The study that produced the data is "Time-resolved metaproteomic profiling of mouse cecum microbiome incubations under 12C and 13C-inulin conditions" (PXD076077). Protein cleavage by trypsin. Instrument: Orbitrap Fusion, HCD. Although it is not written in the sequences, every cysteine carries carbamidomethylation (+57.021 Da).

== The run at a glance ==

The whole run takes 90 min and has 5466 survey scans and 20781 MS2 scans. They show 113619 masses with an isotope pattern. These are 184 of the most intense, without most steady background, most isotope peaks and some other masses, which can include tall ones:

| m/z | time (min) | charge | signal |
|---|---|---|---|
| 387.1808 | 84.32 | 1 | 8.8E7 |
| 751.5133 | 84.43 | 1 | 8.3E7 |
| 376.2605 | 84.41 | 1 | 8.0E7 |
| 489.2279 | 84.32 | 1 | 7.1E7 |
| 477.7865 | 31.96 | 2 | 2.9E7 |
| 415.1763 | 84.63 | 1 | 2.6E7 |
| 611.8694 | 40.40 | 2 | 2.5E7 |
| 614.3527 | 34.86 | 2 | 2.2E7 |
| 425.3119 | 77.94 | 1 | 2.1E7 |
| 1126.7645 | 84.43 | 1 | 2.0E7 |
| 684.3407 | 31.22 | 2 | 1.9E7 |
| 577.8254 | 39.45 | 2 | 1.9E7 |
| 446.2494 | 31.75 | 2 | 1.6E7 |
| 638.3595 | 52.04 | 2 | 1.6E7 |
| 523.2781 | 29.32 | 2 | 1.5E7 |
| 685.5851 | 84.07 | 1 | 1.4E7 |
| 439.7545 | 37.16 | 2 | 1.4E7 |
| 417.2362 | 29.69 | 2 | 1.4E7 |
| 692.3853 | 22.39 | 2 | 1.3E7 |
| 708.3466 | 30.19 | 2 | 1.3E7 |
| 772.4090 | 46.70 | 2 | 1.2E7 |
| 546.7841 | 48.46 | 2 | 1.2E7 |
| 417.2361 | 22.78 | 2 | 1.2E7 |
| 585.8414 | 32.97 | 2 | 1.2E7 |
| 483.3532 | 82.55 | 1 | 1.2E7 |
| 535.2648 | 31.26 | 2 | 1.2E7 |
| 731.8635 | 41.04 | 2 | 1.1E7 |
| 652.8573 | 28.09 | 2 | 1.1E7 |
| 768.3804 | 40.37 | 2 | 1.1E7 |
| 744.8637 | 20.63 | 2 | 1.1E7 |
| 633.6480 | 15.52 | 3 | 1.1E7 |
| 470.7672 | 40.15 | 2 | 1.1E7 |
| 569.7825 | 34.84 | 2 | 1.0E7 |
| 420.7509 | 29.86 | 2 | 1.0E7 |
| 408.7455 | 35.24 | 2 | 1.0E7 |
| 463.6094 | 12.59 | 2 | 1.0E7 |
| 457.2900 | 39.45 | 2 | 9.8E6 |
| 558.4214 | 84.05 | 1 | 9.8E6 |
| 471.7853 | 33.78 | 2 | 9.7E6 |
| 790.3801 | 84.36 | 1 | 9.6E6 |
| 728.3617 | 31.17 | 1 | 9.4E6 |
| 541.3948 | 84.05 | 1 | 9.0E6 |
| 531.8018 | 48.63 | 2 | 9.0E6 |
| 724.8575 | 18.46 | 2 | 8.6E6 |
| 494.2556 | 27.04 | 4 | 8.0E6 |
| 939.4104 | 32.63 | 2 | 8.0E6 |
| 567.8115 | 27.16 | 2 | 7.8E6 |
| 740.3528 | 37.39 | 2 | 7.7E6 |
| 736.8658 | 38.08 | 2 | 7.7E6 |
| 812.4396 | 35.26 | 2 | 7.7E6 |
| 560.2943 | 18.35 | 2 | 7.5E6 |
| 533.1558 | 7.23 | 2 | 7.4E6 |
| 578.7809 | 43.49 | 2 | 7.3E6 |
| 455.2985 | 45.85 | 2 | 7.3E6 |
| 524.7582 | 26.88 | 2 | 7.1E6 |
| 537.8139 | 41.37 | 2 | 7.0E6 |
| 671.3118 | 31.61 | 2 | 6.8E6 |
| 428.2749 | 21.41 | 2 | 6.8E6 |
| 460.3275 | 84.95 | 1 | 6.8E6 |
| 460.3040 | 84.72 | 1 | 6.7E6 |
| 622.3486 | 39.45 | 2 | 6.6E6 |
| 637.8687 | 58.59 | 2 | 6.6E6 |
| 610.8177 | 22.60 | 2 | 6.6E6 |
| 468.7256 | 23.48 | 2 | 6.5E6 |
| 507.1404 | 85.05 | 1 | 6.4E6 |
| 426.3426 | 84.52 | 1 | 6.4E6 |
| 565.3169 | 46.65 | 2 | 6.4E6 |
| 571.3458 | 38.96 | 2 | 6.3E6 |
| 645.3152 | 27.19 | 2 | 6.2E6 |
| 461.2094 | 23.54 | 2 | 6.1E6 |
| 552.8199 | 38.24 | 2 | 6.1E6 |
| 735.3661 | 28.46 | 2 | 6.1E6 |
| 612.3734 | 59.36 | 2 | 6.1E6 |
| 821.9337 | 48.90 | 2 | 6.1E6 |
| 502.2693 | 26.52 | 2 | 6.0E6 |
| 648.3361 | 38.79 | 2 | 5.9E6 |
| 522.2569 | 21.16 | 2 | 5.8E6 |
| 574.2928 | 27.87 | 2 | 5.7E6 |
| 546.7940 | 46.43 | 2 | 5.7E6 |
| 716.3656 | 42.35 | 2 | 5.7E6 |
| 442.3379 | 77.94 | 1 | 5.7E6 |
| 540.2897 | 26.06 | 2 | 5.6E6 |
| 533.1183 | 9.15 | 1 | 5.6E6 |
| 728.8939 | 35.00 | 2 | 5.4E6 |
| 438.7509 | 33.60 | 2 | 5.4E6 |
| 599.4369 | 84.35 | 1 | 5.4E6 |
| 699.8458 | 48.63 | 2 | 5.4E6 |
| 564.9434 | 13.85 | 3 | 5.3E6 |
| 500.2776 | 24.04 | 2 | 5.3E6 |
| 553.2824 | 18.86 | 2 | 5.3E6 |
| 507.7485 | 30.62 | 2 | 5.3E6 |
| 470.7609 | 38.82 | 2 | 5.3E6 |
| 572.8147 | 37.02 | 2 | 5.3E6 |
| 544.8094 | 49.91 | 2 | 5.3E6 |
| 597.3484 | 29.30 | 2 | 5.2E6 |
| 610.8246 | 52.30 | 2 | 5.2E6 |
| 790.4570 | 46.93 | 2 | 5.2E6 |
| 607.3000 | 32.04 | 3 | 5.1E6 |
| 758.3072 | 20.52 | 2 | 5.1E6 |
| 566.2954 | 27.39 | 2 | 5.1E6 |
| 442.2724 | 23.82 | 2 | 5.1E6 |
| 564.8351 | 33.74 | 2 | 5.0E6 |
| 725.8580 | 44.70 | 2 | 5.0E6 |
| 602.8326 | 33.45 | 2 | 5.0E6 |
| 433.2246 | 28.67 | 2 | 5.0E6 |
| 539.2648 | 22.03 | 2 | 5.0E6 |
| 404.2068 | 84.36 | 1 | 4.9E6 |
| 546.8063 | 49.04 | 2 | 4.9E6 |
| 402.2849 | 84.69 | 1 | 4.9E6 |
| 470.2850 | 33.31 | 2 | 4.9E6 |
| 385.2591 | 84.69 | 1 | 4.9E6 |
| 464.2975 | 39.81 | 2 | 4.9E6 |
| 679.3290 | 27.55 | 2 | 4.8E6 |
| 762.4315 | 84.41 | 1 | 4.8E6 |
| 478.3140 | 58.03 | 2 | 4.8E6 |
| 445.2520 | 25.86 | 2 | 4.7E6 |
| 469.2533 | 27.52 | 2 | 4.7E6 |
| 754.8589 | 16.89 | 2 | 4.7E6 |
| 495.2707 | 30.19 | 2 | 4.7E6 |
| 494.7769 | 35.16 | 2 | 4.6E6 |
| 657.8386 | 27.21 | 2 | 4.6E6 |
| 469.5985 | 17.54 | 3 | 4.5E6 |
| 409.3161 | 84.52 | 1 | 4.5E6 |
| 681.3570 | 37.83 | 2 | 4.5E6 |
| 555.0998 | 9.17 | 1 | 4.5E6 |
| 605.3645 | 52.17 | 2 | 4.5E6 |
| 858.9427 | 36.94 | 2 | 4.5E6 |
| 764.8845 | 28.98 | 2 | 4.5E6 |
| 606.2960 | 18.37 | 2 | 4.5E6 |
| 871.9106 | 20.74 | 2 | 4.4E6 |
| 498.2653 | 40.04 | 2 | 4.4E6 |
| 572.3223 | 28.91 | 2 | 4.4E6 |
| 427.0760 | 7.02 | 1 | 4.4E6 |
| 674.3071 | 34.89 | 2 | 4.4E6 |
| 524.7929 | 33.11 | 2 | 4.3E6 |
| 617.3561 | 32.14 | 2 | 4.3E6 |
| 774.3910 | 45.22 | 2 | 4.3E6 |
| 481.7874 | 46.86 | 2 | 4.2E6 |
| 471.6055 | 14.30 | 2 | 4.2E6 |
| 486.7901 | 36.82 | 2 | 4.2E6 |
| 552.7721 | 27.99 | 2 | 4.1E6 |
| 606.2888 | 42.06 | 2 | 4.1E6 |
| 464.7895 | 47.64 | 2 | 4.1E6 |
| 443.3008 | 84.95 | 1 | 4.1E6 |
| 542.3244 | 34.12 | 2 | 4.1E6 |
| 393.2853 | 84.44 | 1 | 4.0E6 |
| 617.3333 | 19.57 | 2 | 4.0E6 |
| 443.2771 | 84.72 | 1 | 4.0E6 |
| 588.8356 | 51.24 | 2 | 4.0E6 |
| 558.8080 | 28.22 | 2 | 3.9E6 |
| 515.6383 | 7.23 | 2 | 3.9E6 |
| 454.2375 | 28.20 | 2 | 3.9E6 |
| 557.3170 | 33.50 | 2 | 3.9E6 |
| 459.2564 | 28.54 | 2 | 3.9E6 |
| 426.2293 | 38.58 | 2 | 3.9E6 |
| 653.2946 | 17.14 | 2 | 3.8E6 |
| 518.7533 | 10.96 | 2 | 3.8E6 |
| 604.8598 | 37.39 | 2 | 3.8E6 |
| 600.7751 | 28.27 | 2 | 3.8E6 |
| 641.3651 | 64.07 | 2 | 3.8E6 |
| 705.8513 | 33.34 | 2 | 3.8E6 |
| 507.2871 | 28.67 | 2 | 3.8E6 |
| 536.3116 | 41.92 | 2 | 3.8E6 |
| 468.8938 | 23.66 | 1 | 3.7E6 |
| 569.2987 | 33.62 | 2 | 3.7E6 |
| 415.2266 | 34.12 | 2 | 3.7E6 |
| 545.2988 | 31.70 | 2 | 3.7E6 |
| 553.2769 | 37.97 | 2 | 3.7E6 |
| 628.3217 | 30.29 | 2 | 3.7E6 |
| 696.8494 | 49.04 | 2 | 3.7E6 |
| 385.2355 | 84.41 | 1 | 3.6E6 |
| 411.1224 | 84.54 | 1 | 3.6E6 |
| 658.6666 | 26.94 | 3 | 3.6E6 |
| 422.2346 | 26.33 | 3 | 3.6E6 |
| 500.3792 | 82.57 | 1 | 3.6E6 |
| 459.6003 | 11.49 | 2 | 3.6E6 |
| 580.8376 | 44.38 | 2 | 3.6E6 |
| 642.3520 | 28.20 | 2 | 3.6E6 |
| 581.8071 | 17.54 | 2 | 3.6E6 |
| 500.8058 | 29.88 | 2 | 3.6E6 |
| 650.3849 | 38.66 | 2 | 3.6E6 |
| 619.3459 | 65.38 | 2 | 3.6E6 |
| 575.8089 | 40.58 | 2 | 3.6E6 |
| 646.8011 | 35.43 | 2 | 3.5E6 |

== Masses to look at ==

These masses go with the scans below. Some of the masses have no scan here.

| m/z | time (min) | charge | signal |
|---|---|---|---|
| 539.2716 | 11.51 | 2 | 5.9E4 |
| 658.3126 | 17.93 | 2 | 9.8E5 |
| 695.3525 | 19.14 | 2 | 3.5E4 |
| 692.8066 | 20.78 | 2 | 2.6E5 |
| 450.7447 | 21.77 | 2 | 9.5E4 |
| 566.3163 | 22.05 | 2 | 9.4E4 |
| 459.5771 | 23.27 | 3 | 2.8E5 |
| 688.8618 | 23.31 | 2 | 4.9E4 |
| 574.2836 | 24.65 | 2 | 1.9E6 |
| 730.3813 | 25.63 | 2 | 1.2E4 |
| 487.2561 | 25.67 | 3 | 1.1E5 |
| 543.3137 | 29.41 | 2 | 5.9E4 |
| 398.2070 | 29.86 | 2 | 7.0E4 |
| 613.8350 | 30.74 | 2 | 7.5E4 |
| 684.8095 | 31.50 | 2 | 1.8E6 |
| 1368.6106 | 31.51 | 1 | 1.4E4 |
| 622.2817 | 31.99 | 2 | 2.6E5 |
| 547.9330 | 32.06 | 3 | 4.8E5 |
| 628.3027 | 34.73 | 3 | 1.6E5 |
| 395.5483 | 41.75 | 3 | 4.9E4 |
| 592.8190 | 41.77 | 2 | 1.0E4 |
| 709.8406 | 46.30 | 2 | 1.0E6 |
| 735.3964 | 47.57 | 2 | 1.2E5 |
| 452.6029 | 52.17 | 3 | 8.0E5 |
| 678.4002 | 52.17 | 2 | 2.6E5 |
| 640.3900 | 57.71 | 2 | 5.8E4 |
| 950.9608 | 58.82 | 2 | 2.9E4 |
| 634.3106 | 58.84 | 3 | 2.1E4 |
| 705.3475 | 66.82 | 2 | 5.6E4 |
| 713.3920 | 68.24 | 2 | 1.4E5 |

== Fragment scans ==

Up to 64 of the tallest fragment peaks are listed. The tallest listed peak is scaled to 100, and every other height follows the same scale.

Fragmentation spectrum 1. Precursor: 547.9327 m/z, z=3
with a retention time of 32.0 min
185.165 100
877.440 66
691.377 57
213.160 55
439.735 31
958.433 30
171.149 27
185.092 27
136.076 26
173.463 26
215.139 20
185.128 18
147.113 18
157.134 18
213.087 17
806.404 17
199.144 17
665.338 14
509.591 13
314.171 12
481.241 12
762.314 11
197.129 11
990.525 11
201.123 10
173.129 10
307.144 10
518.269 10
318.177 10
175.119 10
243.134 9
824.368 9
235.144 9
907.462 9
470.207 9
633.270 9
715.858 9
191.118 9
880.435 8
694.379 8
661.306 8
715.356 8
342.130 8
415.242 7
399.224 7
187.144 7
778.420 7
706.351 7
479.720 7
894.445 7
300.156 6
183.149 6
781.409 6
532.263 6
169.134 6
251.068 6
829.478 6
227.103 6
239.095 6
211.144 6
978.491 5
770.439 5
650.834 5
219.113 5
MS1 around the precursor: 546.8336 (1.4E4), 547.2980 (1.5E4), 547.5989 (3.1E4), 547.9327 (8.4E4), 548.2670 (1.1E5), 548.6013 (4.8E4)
Best candidate: DPETLKPVEYYCK [firm]
Peak assignments:
y1: 147.113
y2: 307.144
y3: 470.207
y4: 633.270
y5: 762.314
y7: 958.433
y7++: 479.720
y10++: 650.834
y11++: 715.356
y12+++: 509.591
b2: 213.087
b3: 342.130
b7: 781.409
y11-H2O++: 706.351
a2: 185.092
immonium Y: 136.076
y11++ isotope: 715.858

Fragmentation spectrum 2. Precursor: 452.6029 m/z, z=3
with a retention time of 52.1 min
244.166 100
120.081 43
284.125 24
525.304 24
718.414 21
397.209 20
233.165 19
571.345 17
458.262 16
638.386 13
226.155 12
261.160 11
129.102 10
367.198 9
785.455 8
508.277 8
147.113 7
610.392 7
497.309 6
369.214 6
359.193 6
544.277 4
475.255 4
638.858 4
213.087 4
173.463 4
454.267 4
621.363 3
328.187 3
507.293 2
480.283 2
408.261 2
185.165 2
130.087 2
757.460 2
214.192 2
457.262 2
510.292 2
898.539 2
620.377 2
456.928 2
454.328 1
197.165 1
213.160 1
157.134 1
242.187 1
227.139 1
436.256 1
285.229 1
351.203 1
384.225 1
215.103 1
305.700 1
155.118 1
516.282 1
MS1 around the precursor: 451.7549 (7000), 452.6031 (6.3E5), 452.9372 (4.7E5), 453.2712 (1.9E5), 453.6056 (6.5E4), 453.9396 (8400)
Best candidate: KLPDAIFIVDPK [firm]
Peak assignments:
y1: 147.113
y2: 244.166
y3: 359.193
y4: 458.262
y5: 571.345
y6: 718.414
b2: 242.187
b4: 454.267
b5: 525.304
b6: 638.386
b7: 785.455
b8: 898.539
y1-H2O: 129.102
y1-NH3: 130.087
y2-H2O: 226.155
y2-NH3: 227.139
b4-H2O: 436.256
b5-H2O: 507.293
b5-NH3: 508.277
b6-H2O: 620.377
b6-NH3: 621.363
b7-H2O++: 384.225
a2: 214.192
a5: 497.309
a6: 610.392
a7: 757.460
internal IV-CO: 185.165
internal PD: 213.087
internal IV: 213.160
internal VD: 215.103
internal IF-CO: 233.165
internal IF: 261.160
internal PDA: 284.125
internal IVD: 328.187
internal LPDA: 397.209
internal FIVD: 475.255
internal PDAIF: 544.277
immonium F: 120.081

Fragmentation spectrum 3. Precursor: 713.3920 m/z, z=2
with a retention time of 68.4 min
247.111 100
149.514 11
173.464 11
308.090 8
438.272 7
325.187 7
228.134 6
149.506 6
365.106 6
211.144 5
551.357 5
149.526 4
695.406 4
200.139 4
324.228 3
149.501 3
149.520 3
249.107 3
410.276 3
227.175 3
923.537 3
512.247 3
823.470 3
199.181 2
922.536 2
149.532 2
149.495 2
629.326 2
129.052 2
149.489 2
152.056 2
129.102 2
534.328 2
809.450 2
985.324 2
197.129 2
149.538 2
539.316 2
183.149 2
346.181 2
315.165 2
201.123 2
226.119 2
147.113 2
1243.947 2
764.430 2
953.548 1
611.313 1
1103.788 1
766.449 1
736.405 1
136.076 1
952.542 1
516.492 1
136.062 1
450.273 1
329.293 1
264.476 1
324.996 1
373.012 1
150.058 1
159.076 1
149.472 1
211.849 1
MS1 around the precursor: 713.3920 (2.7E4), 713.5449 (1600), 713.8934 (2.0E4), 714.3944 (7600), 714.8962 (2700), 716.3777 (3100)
Best candidate: INPLIGSAGVSAVPM [firm]
Peak assignments:
y1: 150.058
y2: 247.111
y3: 346.181
b2: 228.134
b3: 325.187
b4: 438.272
b5: 551.357
b7: 695.406
b8: 766.449
b9: 823.470
b10: 922.536
b5-NH3: 534.328
a2: 200.139
a4: 410.276
internal SA: 159.076
internal PL-CO: 183.149
internal VP: 197.129
internal LI-CO: 199.181
internal PL: 211.144
internal LI: 227.175
internal SAGV: 315.165
internal PLI: 324.228
internal PLIGSA: 539.316
b10 isotope: 923.537

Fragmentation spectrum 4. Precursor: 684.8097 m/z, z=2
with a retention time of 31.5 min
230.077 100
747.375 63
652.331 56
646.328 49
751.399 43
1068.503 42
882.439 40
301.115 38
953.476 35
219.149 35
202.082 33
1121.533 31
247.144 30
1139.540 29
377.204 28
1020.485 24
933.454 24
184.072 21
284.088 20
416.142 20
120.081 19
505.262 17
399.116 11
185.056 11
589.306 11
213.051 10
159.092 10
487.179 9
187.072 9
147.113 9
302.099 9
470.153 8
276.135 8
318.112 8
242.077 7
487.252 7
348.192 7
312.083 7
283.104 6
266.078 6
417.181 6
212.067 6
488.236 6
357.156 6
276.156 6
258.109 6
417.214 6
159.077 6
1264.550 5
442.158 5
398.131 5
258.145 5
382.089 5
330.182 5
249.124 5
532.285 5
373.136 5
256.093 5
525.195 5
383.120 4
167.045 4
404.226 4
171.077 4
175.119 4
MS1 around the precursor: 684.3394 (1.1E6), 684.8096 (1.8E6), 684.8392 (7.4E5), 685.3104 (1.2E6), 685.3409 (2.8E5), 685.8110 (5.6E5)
Best candidate: NDADAMVFQTEK [firm]
Peak assignments:
y1: 147.113
y2: 276.156
y3: 377.204
y4: 505.262
y5: 652.331
y6: 751.399
y7: 882.439
y8: 953.476
y9: 1068.503
y10: 1139.540
b2: 230.077
b3: 301.115
b4: 416.142
b5: 487.179
y2-H2O: 258.145
y4-H2O: 487.252
y4-NH3: 488.236
y10-H2O: 1121.533
b2-H2O: 212.067
b2-NH3: 213.051
b3-H2O: 283.104
b3-NH3: 284.088
b4-H2O: 398.131
b4-NH3: 399.116
b5-NH3: 470.153
a2: 202.082
internal DA-CO: 159.077
internal DA: 187.072
internal ADA: 258.109
internal FQ: 276.135
internal DAD: 302.099
internal DAM: 318.112
internal DADA: 373.136
internal DAMV: 417.181
immonium F: 120.081
Likely co-fragmented peptide: VFTSWTGGGAAASR/2 at m/z 684.34, with y1 175.119, b2 247.144, b3 348.192, y4 404.226, y6 532.285, y7 589.306, y8 646.328, y9 747.375, y10 933.454, y11 1020.485

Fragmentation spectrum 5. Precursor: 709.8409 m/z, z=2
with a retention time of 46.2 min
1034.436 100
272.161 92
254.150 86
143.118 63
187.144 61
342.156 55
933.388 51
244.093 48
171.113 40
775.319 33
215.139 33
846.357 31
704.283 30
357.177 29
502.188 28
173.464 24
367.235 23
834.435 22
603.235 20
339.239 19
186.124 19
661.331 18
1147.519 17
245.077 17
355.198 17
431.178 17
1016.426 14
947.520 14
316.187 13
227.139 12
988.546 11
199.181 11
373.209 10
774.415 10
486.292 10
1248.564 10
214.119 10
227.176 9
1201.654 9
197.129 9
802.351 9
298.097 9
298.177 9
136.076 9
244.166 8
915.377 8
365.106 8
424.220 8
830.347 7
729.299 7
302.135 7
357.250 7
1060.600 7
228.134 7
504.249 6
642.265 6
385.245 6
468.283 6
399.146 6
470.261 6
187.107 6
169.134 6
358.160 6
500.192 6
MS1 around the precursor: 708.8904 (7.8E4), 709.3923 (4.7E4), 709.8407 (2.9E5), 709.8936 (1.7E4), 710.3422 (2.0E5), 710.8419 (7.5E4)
Best candidate: GITITSAATTCHW [firm]
Peak assignments:
y2: 342.156
y3: 502.188
y4: 603.235
y5: 704.283
y6: 775.319
y7: 846.357
y8: 933.388
y9: 1034.436
y10: 1147.519
y11: 1248.564
b2: 171.113
b3: 272.161
b4: 385.245
b5: 486.292
y8-H2O: 915.377
y9-H2O: 1016.426
b3-H2O: 254.150
b4-H2O: 367.235
b5-H2O: 468.283
a2: 143.118
a3: 244.166
a4: 357.250
internal IT-CO: 187.144
internal IT-H2O: 197.129
internal IT: 215.139
internal CH: 298.097
internal TIT-H2O: 298.177
internal TIT: 316.187
internal ITSA: 373.209
internal TCH: 399.146
internal TTCH: 500.192

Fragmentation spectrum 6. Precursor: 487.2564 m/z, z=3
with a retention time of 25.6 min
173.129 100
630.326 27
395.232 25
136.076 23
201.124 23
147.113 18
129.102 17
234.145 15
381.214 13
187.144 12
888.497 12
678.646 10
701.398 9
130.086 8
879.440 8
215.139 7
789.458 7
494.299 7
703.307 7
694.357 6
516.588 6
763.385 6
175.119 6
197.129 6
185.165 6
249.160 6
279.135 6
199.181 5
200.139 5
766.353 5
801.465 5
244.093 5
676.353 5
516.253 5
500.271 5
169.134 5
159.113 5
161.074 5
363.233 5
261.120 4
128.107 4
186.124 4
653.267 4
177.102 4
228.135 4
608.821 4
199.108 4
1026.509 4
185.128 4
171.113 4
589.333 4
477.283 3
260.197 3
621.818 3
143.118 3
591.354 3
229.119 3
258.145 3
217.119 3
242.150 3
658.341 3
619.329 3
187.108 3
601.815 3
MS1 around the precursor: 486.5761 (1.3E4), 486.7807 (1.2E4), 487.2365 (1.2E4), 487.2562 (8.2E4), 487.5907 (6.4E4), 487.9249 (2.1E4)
Best candidate: SLGGEQSGHIIFSK [firm]
Peak assignments:
y1: 147.113
y2: 234.145
y3: 381.214
y4: 494.299
y7: 801.465
y8: 888.497
y11++: 601.815
y12++: 630.326
b2: 201.124
b3: 258.145
y1-H2O: 129.102
y1-NH3: 130.086
y2-NH3: 217.119
y9-NH3++: 500.271
y12-NH3++: 621.818
a2: 173.129
internal LG-CO: 143.118
internal LG: 171.113
internal LGG: 228.135
internal GGE: 244.093

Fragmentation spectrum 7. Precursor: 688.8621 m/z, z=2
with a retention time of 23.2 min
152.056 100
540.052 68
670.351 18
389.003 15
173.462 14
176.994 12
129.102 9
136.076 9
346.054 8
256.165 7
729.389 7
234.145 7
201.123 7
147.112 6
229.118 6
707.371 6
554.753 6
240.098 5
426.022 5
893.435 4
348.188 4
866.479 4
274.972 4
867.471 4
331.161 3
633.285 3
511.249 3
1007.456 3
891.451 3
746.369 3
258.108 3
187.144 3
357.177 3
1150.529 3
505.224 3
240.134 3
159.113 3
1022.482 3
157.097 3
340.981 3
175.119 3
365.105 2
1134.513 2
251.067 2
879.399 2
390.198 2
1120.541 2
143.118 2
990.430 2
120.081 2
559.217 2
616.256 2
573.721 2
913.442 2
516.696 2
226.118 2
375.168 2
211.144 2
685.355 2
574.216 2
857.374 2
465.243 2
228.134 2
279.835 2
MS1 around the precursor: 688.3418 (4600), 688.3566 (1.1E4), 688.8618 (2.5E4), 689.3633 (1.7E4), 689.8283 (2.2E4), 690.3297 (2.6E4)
Best candidate: RDVLADPVYNSK [firm]
Peak assignments:
y1: 147.112
y2: 234.145
y3: 348.188
y4: 511.249
y6: 707.371
y8: 893.435
b6: 670.351
b8: 866.479
y1-H2O: 129.102
y3-NH3: 331.161
immonium Y: 136.076

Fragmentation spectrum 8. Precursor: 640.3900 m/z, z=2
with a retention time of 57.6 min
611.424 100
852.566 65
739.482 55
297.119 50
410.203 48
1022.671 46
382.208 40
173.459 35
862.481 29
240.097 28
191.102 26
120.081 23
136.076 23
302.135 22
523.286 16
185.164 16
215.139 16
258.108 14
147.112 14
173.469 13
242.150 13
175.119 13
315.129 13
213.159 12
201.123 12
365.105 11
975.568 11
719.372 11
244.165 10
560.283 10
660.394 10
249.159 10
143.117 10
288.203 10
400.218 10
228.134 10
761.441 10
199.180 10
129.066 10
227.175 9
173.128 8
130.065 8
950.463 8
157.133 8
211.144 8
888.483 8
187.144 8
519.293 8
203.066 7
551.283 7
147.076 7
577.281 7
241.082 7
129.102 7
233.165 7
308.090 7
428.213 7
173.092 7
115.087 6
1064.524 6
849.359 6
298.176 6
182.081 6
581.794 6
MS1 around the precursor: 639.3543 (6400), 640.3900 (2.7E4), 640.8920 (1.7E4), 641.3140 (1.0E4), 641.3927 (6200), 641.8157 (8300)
Best candidate: EQGLLQPIILR [firm]
Peak assignments:
y1: 175.119
y2: 288.203
y5: 611.424
y6: 739.482
y7: 852.566
y9: 1022.671
b2: 258.108
b3: 315.129
b4: 428.213
b2-H2O: 240.097
b2-NH3: 241.082
b3-H2O: 297.119
b4-H2O: 410.203
b5-H2O: 523.286
a4: 400.218
internal LL-CO: 199.180
internal PI: 211.144
internal LL: 227.175
internal LQ: 242.150

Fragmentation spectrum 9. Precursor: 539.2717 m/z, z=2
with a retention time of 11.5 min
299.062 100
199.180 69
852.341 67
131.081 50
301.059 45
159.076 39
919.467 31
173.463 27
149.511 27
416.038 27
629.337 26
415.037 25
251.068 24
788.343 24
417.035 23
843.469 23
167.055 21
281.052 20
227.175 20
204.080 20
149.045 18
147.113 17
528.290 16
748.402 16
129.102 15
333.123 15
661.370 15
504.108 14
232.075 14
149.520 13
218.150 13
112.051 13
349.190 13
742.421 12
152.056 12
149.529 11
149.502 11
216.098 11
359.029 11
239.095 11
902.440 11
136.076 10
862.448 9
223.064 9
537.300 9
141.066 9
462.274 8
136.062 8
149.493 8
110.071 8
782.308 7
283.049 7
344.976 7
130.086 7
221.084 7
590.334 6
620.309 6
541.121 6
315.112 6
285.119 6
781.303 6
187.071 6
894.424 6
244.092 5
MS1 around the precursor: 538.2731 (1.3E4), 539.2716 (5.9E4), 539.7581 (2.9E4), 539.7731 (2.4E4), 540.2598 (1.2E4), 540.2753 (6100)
Best candidate: SAGNSAQLMAK [firm]
Peak assignments:
y1: 147.113
y2: 218.150
y3: 349.190
y4: 462.274
y5: 590.334
y6: 661.370
y7: 748.402
y8: 862.448
y9: 919.467
b2: 159.076
b3: 216.098
y1-H2O: 129.102
y1-NH3: 130.086
y9-NH3: 902.440
b2-H2O: 141.066
a2: 131.081

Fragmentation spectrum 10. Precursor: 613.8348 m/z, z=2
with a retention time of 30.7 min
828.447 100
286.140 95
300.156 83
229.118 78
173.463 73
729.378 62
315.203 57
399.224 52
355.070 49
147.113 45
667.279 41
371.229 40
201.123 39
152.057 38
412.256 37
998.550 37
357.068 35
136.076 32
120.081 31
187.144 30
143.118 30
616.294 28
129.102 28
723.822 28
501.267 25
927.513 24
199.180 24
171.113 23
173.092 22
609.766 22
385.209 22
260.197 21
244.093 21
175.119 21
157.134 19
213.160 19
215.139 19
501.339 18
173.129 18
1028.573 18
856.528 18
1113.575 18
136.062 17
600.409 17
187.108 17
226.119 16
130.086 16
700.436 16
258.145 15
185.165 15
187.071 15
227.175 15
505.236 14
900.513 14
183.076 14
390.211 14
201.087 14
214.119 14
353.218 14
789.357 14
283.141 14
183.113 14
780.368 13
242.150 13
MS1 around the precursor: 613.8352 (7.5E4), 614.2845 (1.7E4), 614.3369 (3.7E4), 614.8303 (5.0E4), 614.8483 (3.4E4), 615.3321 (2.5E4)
Best candidate: IDAVVIDGEPAK [firm]
Peak assignments:
y1: 147.113
y3: 315.203
y5: 501.267
y6: 616.294
y7: 729.378
y8: 828.447
y9: 927.513
y10: 998.550
y11: 1113.575
b2: 229.118
b3: 300.156
b4: 399.224
y1-H2O: 129.102
y1-NH3: 130.086
a2: 201.123
a4: 371.229
internal DAV: 286.140
internal DAVV: 385.209

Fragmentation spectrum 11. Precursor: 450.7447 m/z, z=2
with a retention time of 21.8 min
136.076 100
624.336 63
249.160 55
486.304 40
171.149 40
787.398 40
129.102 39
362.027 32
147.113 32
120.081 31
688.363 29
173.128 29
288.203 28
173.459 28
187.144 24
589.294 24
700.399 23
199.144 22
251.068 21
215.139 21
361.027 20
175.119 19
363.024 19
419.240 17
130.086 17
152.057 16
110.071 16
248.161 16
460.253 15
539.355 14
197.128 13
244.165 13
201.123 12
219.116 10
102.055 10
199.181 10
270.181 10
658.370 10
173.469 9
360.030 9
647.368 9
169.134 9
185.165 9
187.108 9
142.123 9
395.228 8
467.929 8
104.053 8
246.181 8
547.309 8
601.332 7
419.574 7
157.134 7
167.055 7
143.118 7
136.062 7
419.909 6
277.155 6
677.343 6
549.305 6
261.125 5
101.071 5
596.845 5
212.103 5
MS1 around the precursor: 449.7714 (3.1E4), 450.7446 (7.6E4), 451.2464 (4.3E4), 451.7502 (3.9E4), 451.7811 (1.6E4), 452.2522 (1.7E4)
Best candidate: IYGTAFTK [good]
Peak assignments:
y1: 147.113
y2: 248.161
y3: 395.228
y6: 624.336
y7: 787.398
b2: 277.155
y1-H2O: 129.102
y1-NH3: 130.086
y5-H2O: 549.305
a2: 249.160
immonium F: 120.081
immonium Y: 136.076

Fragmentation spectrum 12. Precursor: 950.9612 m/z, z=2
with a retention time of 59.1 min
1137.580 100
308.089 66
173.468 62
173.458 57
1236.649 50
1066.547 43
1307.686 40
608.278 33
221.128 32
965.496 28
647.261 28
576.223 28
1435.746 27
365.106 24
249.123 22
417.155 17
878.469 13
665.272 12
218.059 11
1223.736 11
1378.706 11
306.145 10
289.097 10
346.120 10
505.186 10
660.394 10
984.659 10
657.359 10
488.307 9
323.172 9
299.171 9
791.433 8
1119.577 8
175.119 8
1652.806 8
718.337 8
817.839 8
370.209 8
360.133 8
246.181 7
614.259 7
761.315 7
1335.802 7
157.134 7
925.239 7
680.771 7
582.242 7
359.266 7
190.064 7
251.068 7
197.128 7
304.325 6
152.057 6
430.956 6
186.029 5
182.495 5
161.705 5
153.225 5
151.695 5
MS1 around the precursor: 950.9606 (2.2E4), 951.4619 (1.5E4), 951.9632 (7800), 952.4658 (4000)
Best candidate: TFGCGAAVATSSMATELVK [firm]
Peak assignments:
y2: 246.181
y3: 359.266
y4: 488.307
y6: 660.394
y7: 791.433
y8: 878.469
y9: 965.496
y10: 1066.547
y11: 1137.580
y12: 1236.649
y13: 1307.686
y15: 1435.746
y17: 1652.806
b2: 249.123
b3: 306.145
b7: 665.272
y11-H2O: 1119.577
b5-H2O: 505.186
b6-H2O: 576.223
b7-H2O: 647.261
a2: 221.128
internal GC-CO: 190.064
internal GC: 218.059
internal CGA: 289.097
internal GAAV: 299.171
internal GCGA: 346.120
internal CGAA: 360.133

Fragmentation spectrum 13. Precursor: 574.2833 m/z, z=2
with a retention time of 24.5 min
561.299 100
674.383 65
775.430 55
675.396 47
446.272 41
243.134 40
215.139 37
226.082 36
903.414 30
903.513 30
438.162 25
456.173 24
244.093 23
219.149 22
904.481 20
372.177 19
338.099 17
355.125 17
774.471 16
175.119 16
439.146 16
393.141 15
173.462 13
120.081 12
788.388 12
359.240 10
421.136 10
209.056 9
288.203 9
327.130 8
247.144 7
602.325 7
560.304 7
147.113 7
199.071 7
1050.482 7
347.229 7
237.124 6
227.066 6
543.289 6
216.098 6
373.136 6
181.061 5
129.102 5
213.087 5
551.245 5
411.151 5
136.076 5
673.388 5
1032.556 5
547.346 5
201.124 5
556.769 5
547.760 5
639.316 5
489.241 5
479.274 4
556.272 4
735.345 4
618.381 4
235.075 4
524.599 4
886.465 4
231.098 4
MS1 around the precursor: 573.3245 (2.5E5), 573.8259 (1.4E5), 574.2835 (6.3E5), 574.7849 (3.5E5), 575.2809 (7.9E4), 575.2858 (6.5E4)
Best candidate: ENETLDSALR [firm]
Peak assignments:
y1: 175.119
y2: 288.203
y3: 359.240
y4: 446.272
y5: 561.299
y6: 674.383
y7: 775.430
y8: 904.481
b2: 244.093
b3: 373.136
y5-H2O: 543.289
y8-H2O: 886.465
b2-H2O: 226.082
b2-NH3: 227.066
b3-H2O: 355.125
b4-H2O: 456.173
a2: 216.098
internal ET-H2O: 213.087
internal TL: 215.139
internal ET: 231.098
Likely co-fragmented peptide: LEEVGATVTVK/2 at m/z 573.32, with y1 147.113, b2 243.134, y3 347.229, b3 372.177, y5 547.346, y6 618.381, y8 774.471, y9 903.513, y10 1032.556

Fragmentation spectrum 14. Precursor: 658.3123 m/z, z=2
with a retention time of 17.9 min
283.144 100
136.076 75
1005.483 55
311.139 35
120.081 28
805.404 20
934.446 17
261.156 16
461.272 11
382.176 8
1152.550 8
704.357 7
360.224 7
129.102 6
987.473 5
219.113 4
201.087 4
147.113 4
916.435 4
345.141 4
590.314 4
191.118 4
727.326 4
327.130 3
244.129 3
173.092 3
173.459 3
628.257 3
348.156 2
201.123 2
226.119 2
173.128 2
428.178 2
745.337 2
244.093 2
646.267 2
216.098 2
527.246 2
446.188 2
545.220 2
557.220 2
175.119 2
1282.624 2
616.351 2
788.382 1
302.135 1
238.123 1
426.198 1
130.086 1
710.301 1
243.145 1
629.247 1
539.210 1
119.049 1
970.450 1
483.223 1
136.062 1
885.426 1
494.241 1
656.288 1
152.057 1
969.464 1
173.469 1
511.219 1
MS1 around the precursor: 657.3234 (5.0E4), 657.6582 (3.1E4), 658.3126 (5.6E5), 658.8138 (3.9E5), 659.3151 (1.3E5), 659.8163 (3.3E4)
Best candidate: YFAETNETVNK [firm]
Peak assignments:
y1: 147.113
y2: 261.156
y3: 360.224
y4: 461.272
y5: 590.314
y6: 704.357
y7: 805.404
y8: 934.446
y9: 1005.483
y10: 1152.550
b2: 311.139
b3: 382.176
b4: 511.219
y1-H2O: 129.102
y1-NH3: 130.086
y2-H2O: 243.145
y2-NH3: 244.129
y7-NH3: 788.382
y8-H2O: 916.435
y9-H2O: 987.473
y9-H2O++: 494.241
a2: 283.144
a4: 483.223
internal AE-CO: 173.092
internal TV-CO: 173.128
internal FA-CO: 191.118
internal AE: 201.087
internal TV: 201.123
internal TN: 216.098
internal FA: 219.113
internal NE: 244.093
internal AET: 302.135
internal ETN-H2O: 327.130
internal ETN: 345.141
internal FAE: 348.156
internal TNET: 446.188
immonium F: 120.081
immonium Y: 136.076

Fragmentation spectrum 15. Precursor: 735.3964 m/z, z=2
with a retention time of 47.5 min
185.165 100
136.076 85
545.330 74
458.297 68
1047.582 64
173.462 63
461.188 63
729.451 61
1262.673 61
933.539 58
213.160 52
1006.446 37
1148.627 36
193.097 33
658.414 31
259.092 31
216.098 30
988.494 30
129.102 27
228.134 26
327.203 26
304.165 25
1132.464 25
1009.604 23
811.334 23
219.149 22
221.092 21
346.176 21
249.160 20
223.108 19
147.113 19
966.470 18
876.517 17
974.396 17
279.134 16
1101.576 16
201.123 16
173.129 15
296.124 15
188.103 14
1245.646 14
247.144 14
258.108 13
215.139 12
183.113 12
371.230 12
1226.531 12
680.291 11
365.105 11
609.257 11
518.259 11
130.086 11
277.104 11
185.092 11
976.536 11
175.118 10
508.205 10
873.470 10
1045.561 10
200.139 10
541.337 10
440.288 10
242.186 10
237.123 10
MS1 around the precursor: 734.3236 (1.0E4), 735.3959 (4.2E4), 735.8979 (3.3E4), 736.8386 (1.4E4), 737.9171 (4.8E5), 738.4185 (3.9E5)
Best candidate: LKELGLQLNPSEE [good]
Peak assignments:
y2: 277.104
y4: 461.188
b2: 242.186
b3: 371.230
b5: 541.337
b9: 1009.604
y2-H2O: 259.092

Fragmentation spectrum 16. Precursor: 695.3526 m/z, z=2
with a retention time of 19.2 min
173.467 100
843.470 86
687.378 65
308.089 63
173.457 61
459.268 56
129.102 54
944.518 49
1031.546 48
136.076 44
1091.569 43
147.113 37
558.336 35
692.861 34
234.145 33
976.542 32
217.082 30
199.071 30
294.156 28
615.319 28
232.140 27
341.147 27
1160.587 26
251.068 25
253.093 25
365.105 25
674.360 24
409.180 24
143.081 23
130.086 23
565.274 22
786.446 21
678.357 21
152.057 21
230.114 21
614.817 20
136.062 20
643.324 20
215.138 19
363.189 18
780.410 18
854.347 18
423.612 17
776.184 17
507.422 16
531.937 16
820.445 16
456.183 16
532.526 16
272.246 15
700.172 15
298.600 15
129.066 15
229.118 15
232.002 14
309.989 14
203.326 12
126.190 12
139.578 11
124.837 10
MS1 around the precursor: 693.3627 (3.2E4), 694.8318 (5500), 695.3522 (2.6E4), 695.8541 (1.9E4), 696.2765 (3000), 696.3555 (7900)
Best candidate: AASESTGVEVGAVGR [firm]
Peak assignments:
y2: 232.140
y5: 459.268
y6: 558.336
y7: 687.378
y8: 786.446
y9: 843.470
y10: 944.518
y11: 1031.546
y12: 1160.587
b2: 143.081
b3: 230.114
b4-H2O: 341.147

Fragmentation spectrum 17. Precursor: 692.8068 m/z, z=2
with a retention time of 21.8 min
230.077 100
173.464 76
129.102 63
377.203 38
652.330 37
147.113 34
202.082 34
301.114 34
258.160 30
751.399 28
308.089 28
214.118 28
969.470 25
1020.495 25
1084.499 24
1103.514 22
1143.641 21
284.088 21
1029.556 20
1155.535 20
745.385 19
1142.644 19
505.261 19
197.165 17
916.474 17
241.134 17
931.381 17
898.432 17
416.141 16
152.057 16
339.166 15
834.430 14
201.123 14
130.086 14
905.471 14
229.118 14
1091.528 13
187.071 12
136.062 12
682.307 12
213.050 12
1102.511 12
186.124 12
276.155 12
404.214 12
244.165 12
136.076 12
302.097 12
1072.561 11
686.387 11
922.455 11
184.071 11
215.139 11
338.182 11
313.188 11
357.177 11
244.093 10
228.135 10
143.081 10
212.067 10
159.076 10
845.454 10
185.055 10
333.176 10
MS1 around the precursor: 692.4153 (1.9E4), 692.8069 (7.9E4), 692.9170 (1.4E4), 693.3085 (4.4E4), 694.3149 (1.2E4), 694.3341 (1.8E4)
Compared with scan 4, this peptide measures about 15.99 Da heavier. Recurring here: scan 4's b3, b4, y1, y2, y3, y4, y5 and y6. Moved by the same mass: that scan's y7 to 898.432, y8 to 969.470, y9 to 1084.499, y10 to 1155.535.
Best candidate: NDADAM[+15.9949]VFQTEK [firm]
Peak assignments:
y1: 147.113
y2: 276.155
y3: 377.203
y4: 505.261
y5: 652.330
y6: 751.399
y7: 898.432
y8: 969.470
y9: 1084.499
y10: 1155.535
b2: 230.077
b3: 301.114
b4: 416.141
y1-H2O: 129.102
y1-NH3: 130.086
y7-CH4SO: 834.430
y8-CH4SO: 905.471
y9-CH4SO: 1020.495
y10-CH4SO: 1091.528
b2-H2O: 212.067
b2-NH3: 213.050
b3-NH3: 284.088
a2: 202.082
internal DAD: 302.097

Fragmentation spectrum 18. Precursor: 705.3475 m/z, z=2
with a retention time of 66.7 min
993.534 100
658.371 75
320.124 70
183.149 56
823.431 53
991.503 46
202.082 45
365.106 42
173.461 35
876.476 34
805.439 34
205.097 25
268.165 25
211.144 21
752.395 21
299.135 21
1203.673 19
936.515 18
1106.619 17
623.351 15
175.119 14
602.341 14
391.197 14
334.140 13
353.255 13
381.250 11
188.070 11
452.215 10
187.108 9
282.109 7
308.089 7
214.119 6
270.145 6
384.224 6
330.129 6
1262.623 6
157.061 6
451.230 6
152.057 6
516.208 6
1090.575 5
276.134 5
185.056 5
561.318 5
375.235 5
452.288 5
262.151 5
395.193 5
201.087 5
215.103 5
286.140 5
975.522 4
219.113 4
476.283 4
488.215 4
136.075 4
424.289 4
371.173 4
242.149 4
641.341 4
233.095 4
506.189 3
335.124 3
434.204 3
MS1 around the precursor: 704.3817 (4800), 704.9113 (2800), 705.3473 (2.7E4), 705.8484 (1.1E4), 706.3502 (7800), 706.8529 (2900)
Best candidate: FGDVDAFPLCIR [firm]
Peak assignments:
y1: 175.119
y4: 561.318
y5: 658.371
y6: 805.439
y7: 876.476
y8: 991.503
y9: 1090.575
y11: 1262.623
b2: 205.097
b3: 320.124
y5-NH3: 641.341
b5-H2O: 516.208
internal VDA: 286.140
internal DVD: 330.129
internal DAF: 334.140
internal PLC: 371.173

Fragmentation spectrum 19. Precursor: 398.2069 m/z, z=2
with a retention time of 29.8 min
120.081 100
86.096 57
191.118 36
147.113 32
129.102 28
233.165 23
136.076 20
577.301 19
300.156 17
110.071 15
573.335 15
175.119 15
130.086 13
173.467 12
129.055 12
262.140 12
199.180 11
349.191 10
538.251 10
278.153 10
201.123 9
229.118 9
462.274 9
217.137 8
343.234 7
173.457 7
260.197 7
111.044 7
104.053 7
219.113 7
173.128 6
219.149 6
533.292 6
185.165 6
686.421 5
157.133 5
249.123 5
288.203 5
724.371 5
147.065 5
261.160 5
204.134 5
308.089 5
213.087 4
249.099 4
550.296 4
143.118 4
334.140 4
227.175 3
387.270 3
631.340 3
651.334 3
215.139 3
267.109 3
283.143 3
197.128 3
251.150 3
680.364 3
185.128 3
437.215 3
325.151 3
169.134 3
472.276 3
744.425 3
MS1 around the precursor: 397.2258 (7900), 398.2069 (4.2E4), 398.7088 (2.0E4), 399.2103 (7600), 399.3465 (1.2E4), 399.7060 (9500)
Best candidate: AFDIAMK [firm]
Peak assignments:
y1: 147.113
y2: 278.153
y3: 349.191
y4: 462.274
y5: 577.301
y6: 724.371
b2: 219.113
b3: 334.140
y1-H2O: 129.102
y1-NH3: 130.086
a2: 191.118
internal IA-CO: 157.133
internal IA: 185.128
internal DI-CO: 201.123
internal DI: 229.118
internal DIA: 300.156
immonium L/I: 86.096
immonium M: 104.053
immonium F: 120.081

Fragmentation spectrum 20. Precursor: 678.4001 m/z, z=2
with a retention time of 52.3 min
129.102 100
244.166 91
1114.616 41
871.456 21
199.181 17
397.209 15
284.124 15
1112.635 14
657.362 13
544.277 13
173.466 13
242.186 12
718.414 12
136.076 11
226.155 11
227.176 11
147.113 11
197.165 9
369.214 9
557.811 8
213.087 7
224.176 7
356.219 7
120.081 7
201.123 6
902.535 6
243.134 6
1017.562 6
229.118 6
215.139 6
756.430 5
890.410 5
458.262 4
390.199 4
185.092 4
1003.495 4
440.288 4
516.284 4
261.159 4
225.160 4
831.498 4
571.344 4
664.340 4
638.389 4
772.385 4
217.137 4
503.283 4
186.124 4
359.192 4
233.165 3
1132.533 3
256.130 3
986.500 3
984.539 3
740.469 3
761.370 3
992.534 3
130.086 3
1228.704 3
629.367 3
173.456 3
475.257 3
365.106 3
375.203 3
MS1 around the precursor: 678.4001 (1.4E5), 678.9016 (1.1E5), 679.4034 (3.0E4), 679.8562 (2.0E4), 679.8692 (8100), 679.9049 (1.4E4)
The same neutral mass as scan 2, in a different charge state and at about the same time. Shared peaks include scan 2's b2, b6, y1, y2, y3, y4, y5 and y6.
Best candidate: KLPDAIFIVDPK [firm]
Peak assignments:
y1: 147.113
y2: 244.166
y3: 359.192
y4: 458.262
y5: 571.344
y6: 718.414
y7: 831.498
y8: 902.535
y9: 1017.562
y10: 1114.616
y10++: 557.811
b2: 242.186
b6: 638.389
b10: 1112.635
y1-H2O: 129.102
y1-NH3: 130.086
y2-H2O: 226.155
b2-H2O: 224.176
b2-NH3: 225.160
internal PDA: 284.124
internal LPDA: 397.209
internal FIVD: 475.257
internal PDAIF: 544.277
internal PDAIFI: 657.362
immonium F: 120.081

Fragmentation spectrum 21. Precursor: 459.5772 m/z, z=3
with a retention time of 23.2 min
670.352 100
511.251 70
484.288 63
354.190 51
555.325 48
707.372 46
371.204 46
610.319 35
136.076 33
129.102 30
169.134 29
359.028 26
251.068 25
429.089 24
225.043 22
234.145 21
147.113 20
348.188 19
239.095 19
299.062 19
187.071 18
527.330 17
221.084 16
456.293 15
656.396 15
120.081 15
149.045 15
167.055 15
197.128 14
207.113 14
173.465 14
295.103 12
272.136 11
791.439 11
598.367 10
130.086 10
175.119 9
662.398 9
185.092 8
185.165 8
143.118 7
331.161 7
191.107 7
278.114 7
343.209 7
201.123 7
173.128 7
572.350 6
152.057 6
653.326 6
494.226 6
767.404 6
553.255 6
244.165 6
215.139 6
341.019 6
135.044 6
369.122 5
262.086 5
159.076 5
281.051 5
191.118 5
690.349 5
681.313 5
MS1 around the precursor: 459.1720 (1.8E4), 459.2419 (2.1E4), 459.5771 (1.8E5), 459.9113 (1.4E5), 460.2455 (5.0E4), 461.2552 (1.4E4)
The same neutral mass as scan 7, in a different charge state and at about the same time. Shared peaks include that scan's b6, y1, y2, y3, y4 and y6.
Best candidate: RDVLADPVYNSK [firm]
Peak assignments:
y1: 147.113
y2: 234.145
y3: 348.188
y4: 511.251
y5: 610.319
y6: 707.372
y6++: 354.190
b2: 272.136
b3: 371.204
b4: 484.288
b5: 555.325
b6: 670.352
b7: 767.404
y1-H2O: 129.102
y1-NH3: 130.086
y3-NH3: 331.161
y4-NH3: 494.226
y6-NH3: 690.349
b6-NH3: 653.326
a3: 343.209
a4: 456.293
a5: 527.330
internal AD-CO: 159.076
internal PV-CO: 169.134
internal AD: 187.071
internal PV: 197.128
internal YN: 278.114
immonium Y: 136.076

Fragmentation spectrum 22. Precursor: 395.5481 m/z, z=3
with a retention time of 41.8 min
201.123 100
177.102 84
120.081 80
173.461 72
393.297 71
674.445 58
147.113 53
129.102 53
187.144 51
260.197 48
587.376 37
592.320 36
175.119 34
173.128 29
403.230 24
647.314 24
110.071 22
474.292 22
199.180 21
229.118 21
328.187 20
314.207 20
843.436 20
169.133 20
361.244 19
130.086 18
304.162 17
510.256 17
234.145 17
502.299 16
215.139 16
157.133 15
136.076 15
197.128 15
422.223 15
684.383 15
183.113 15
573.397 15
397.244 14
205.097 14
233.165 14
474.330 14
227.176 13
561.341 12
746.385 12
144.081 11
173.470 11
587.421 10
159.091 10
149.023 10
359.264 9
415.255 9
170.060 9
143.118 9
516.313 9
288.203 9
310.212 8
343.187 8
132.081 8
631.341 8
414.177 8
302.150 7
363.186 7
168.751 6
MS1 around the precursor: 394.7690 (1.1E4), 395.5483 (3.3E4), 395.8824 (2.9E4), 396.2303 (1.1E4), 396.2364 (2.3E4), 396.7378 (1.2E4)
Best candidate: LDLPVHFESK [firm]
Peak assignments:
y1: 147.113
y2: 234.145
y3: 363.186
y4: 510.256
y5: 647.314
y6: 746.385
y7: 843.436
y7++: 422.223
b2: 229.118
y1-H2O: 129.102
y1-NH3: 130.086
a2: 201.123
a3: 314.207
internal LPV: 310.212
internal HFE: 414.177
immonium H: 110.071
immonium F: 120.081

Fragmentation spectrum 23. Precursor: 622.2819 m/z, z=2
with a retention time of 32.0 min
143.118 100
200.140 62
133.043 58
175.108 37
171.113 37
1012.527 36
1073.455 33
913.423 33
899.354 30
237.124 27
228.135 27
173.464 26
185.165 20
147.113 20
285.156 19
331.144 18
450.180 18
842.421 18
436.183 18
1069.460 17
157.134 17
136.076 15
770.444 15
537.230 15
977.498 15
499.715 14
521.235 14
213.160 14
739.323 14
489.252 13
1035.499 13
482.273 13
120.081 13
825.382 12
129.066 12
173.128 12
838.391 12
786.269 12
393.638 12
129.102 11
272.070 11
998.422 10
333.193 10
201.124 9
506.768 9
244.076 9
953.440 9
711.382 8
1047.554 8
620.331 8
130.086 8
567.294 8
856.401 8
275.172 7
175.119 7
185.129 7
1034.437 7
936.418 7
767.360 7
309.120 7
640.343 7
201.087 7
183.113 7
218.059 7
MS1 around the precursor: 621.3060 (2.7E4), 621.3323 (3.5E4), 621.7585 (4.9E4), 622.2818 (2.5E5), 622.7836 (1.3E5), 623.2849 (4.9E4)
Best candidate: GICGCDVHGIVG [firm]
Peak assignments:
y2: 175.108
y5: 482.273
y8: 856.401
y9: 913.423
y10: 1073.455
y10++: 537.230
b2: 171.113
b3: 331.144
b8: 899.354
b8++: 450.180
b10: 1069.460
y8-H2O: 838.391
a2: 143.118
immonium C(cam): 133.043

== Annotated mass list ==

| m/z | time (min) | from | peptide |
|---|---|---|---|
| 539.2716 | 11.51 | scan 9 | SAGNSAQLMAK |
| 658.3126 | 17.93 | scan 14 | YFAETNETVNK |
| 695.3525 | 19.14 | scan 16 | AASESTGVEVGAVGR |
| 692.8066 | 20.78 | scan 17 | NDADAM[+15.9949]VFQTEK |
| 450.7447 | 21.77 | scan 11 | IYGTAFTK |
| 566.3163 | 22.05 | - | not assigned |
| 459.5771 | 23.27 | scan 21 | RDVLADPVYNSK |
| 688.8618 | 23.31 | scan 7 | RDVLADPVYNSK |
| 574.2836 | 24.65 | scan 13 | ENETLDSALR |
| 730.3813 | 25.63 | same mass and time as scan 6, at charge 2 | SLGGEQSGHIIFSK |
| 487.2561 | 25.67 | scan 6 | SLGGEQSGHIIFSK |
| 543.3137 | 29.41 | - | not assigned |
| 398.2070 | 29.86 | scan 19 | AFDIAMK |
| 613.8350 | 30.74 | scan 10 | IDAVVIDGEPAK |
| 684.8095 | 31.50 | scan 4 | NDADAMVFQTEK |
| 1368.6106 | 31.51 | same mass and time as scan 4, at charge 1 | NDADAMVFQTEK |
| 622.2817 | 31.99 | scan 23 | GICGCDVHGIVG |
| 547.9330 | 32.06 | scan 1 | DPETLKPVEYYCK |
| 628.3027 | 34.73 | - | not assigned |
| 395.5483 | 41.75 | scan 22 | LDLPVHFESK |
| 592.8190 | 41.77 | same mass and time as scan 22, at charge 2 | LDLPVHFESK |
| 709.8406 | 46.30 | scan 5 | GITITSAATTCHW |
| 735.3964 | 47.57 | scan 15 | LKELGLQLNPSEE |
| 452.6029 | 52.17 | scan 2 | KLPDAIFIVDPK |
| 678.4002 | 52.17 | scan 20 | KLPDAIFIVDPK |
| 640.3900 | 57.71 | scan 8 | EQGLLQPIILR |
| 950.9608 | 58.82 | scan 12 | TFGCGAAVATSSMATELVK |
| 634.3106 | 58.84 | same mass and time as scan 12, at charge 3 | TFGCGAAVATSSMATELVK |
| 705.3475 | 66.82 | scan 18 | FGDVDAFPLCIR |
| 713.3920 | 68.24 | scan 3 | INPLIGSAGVSAVPM |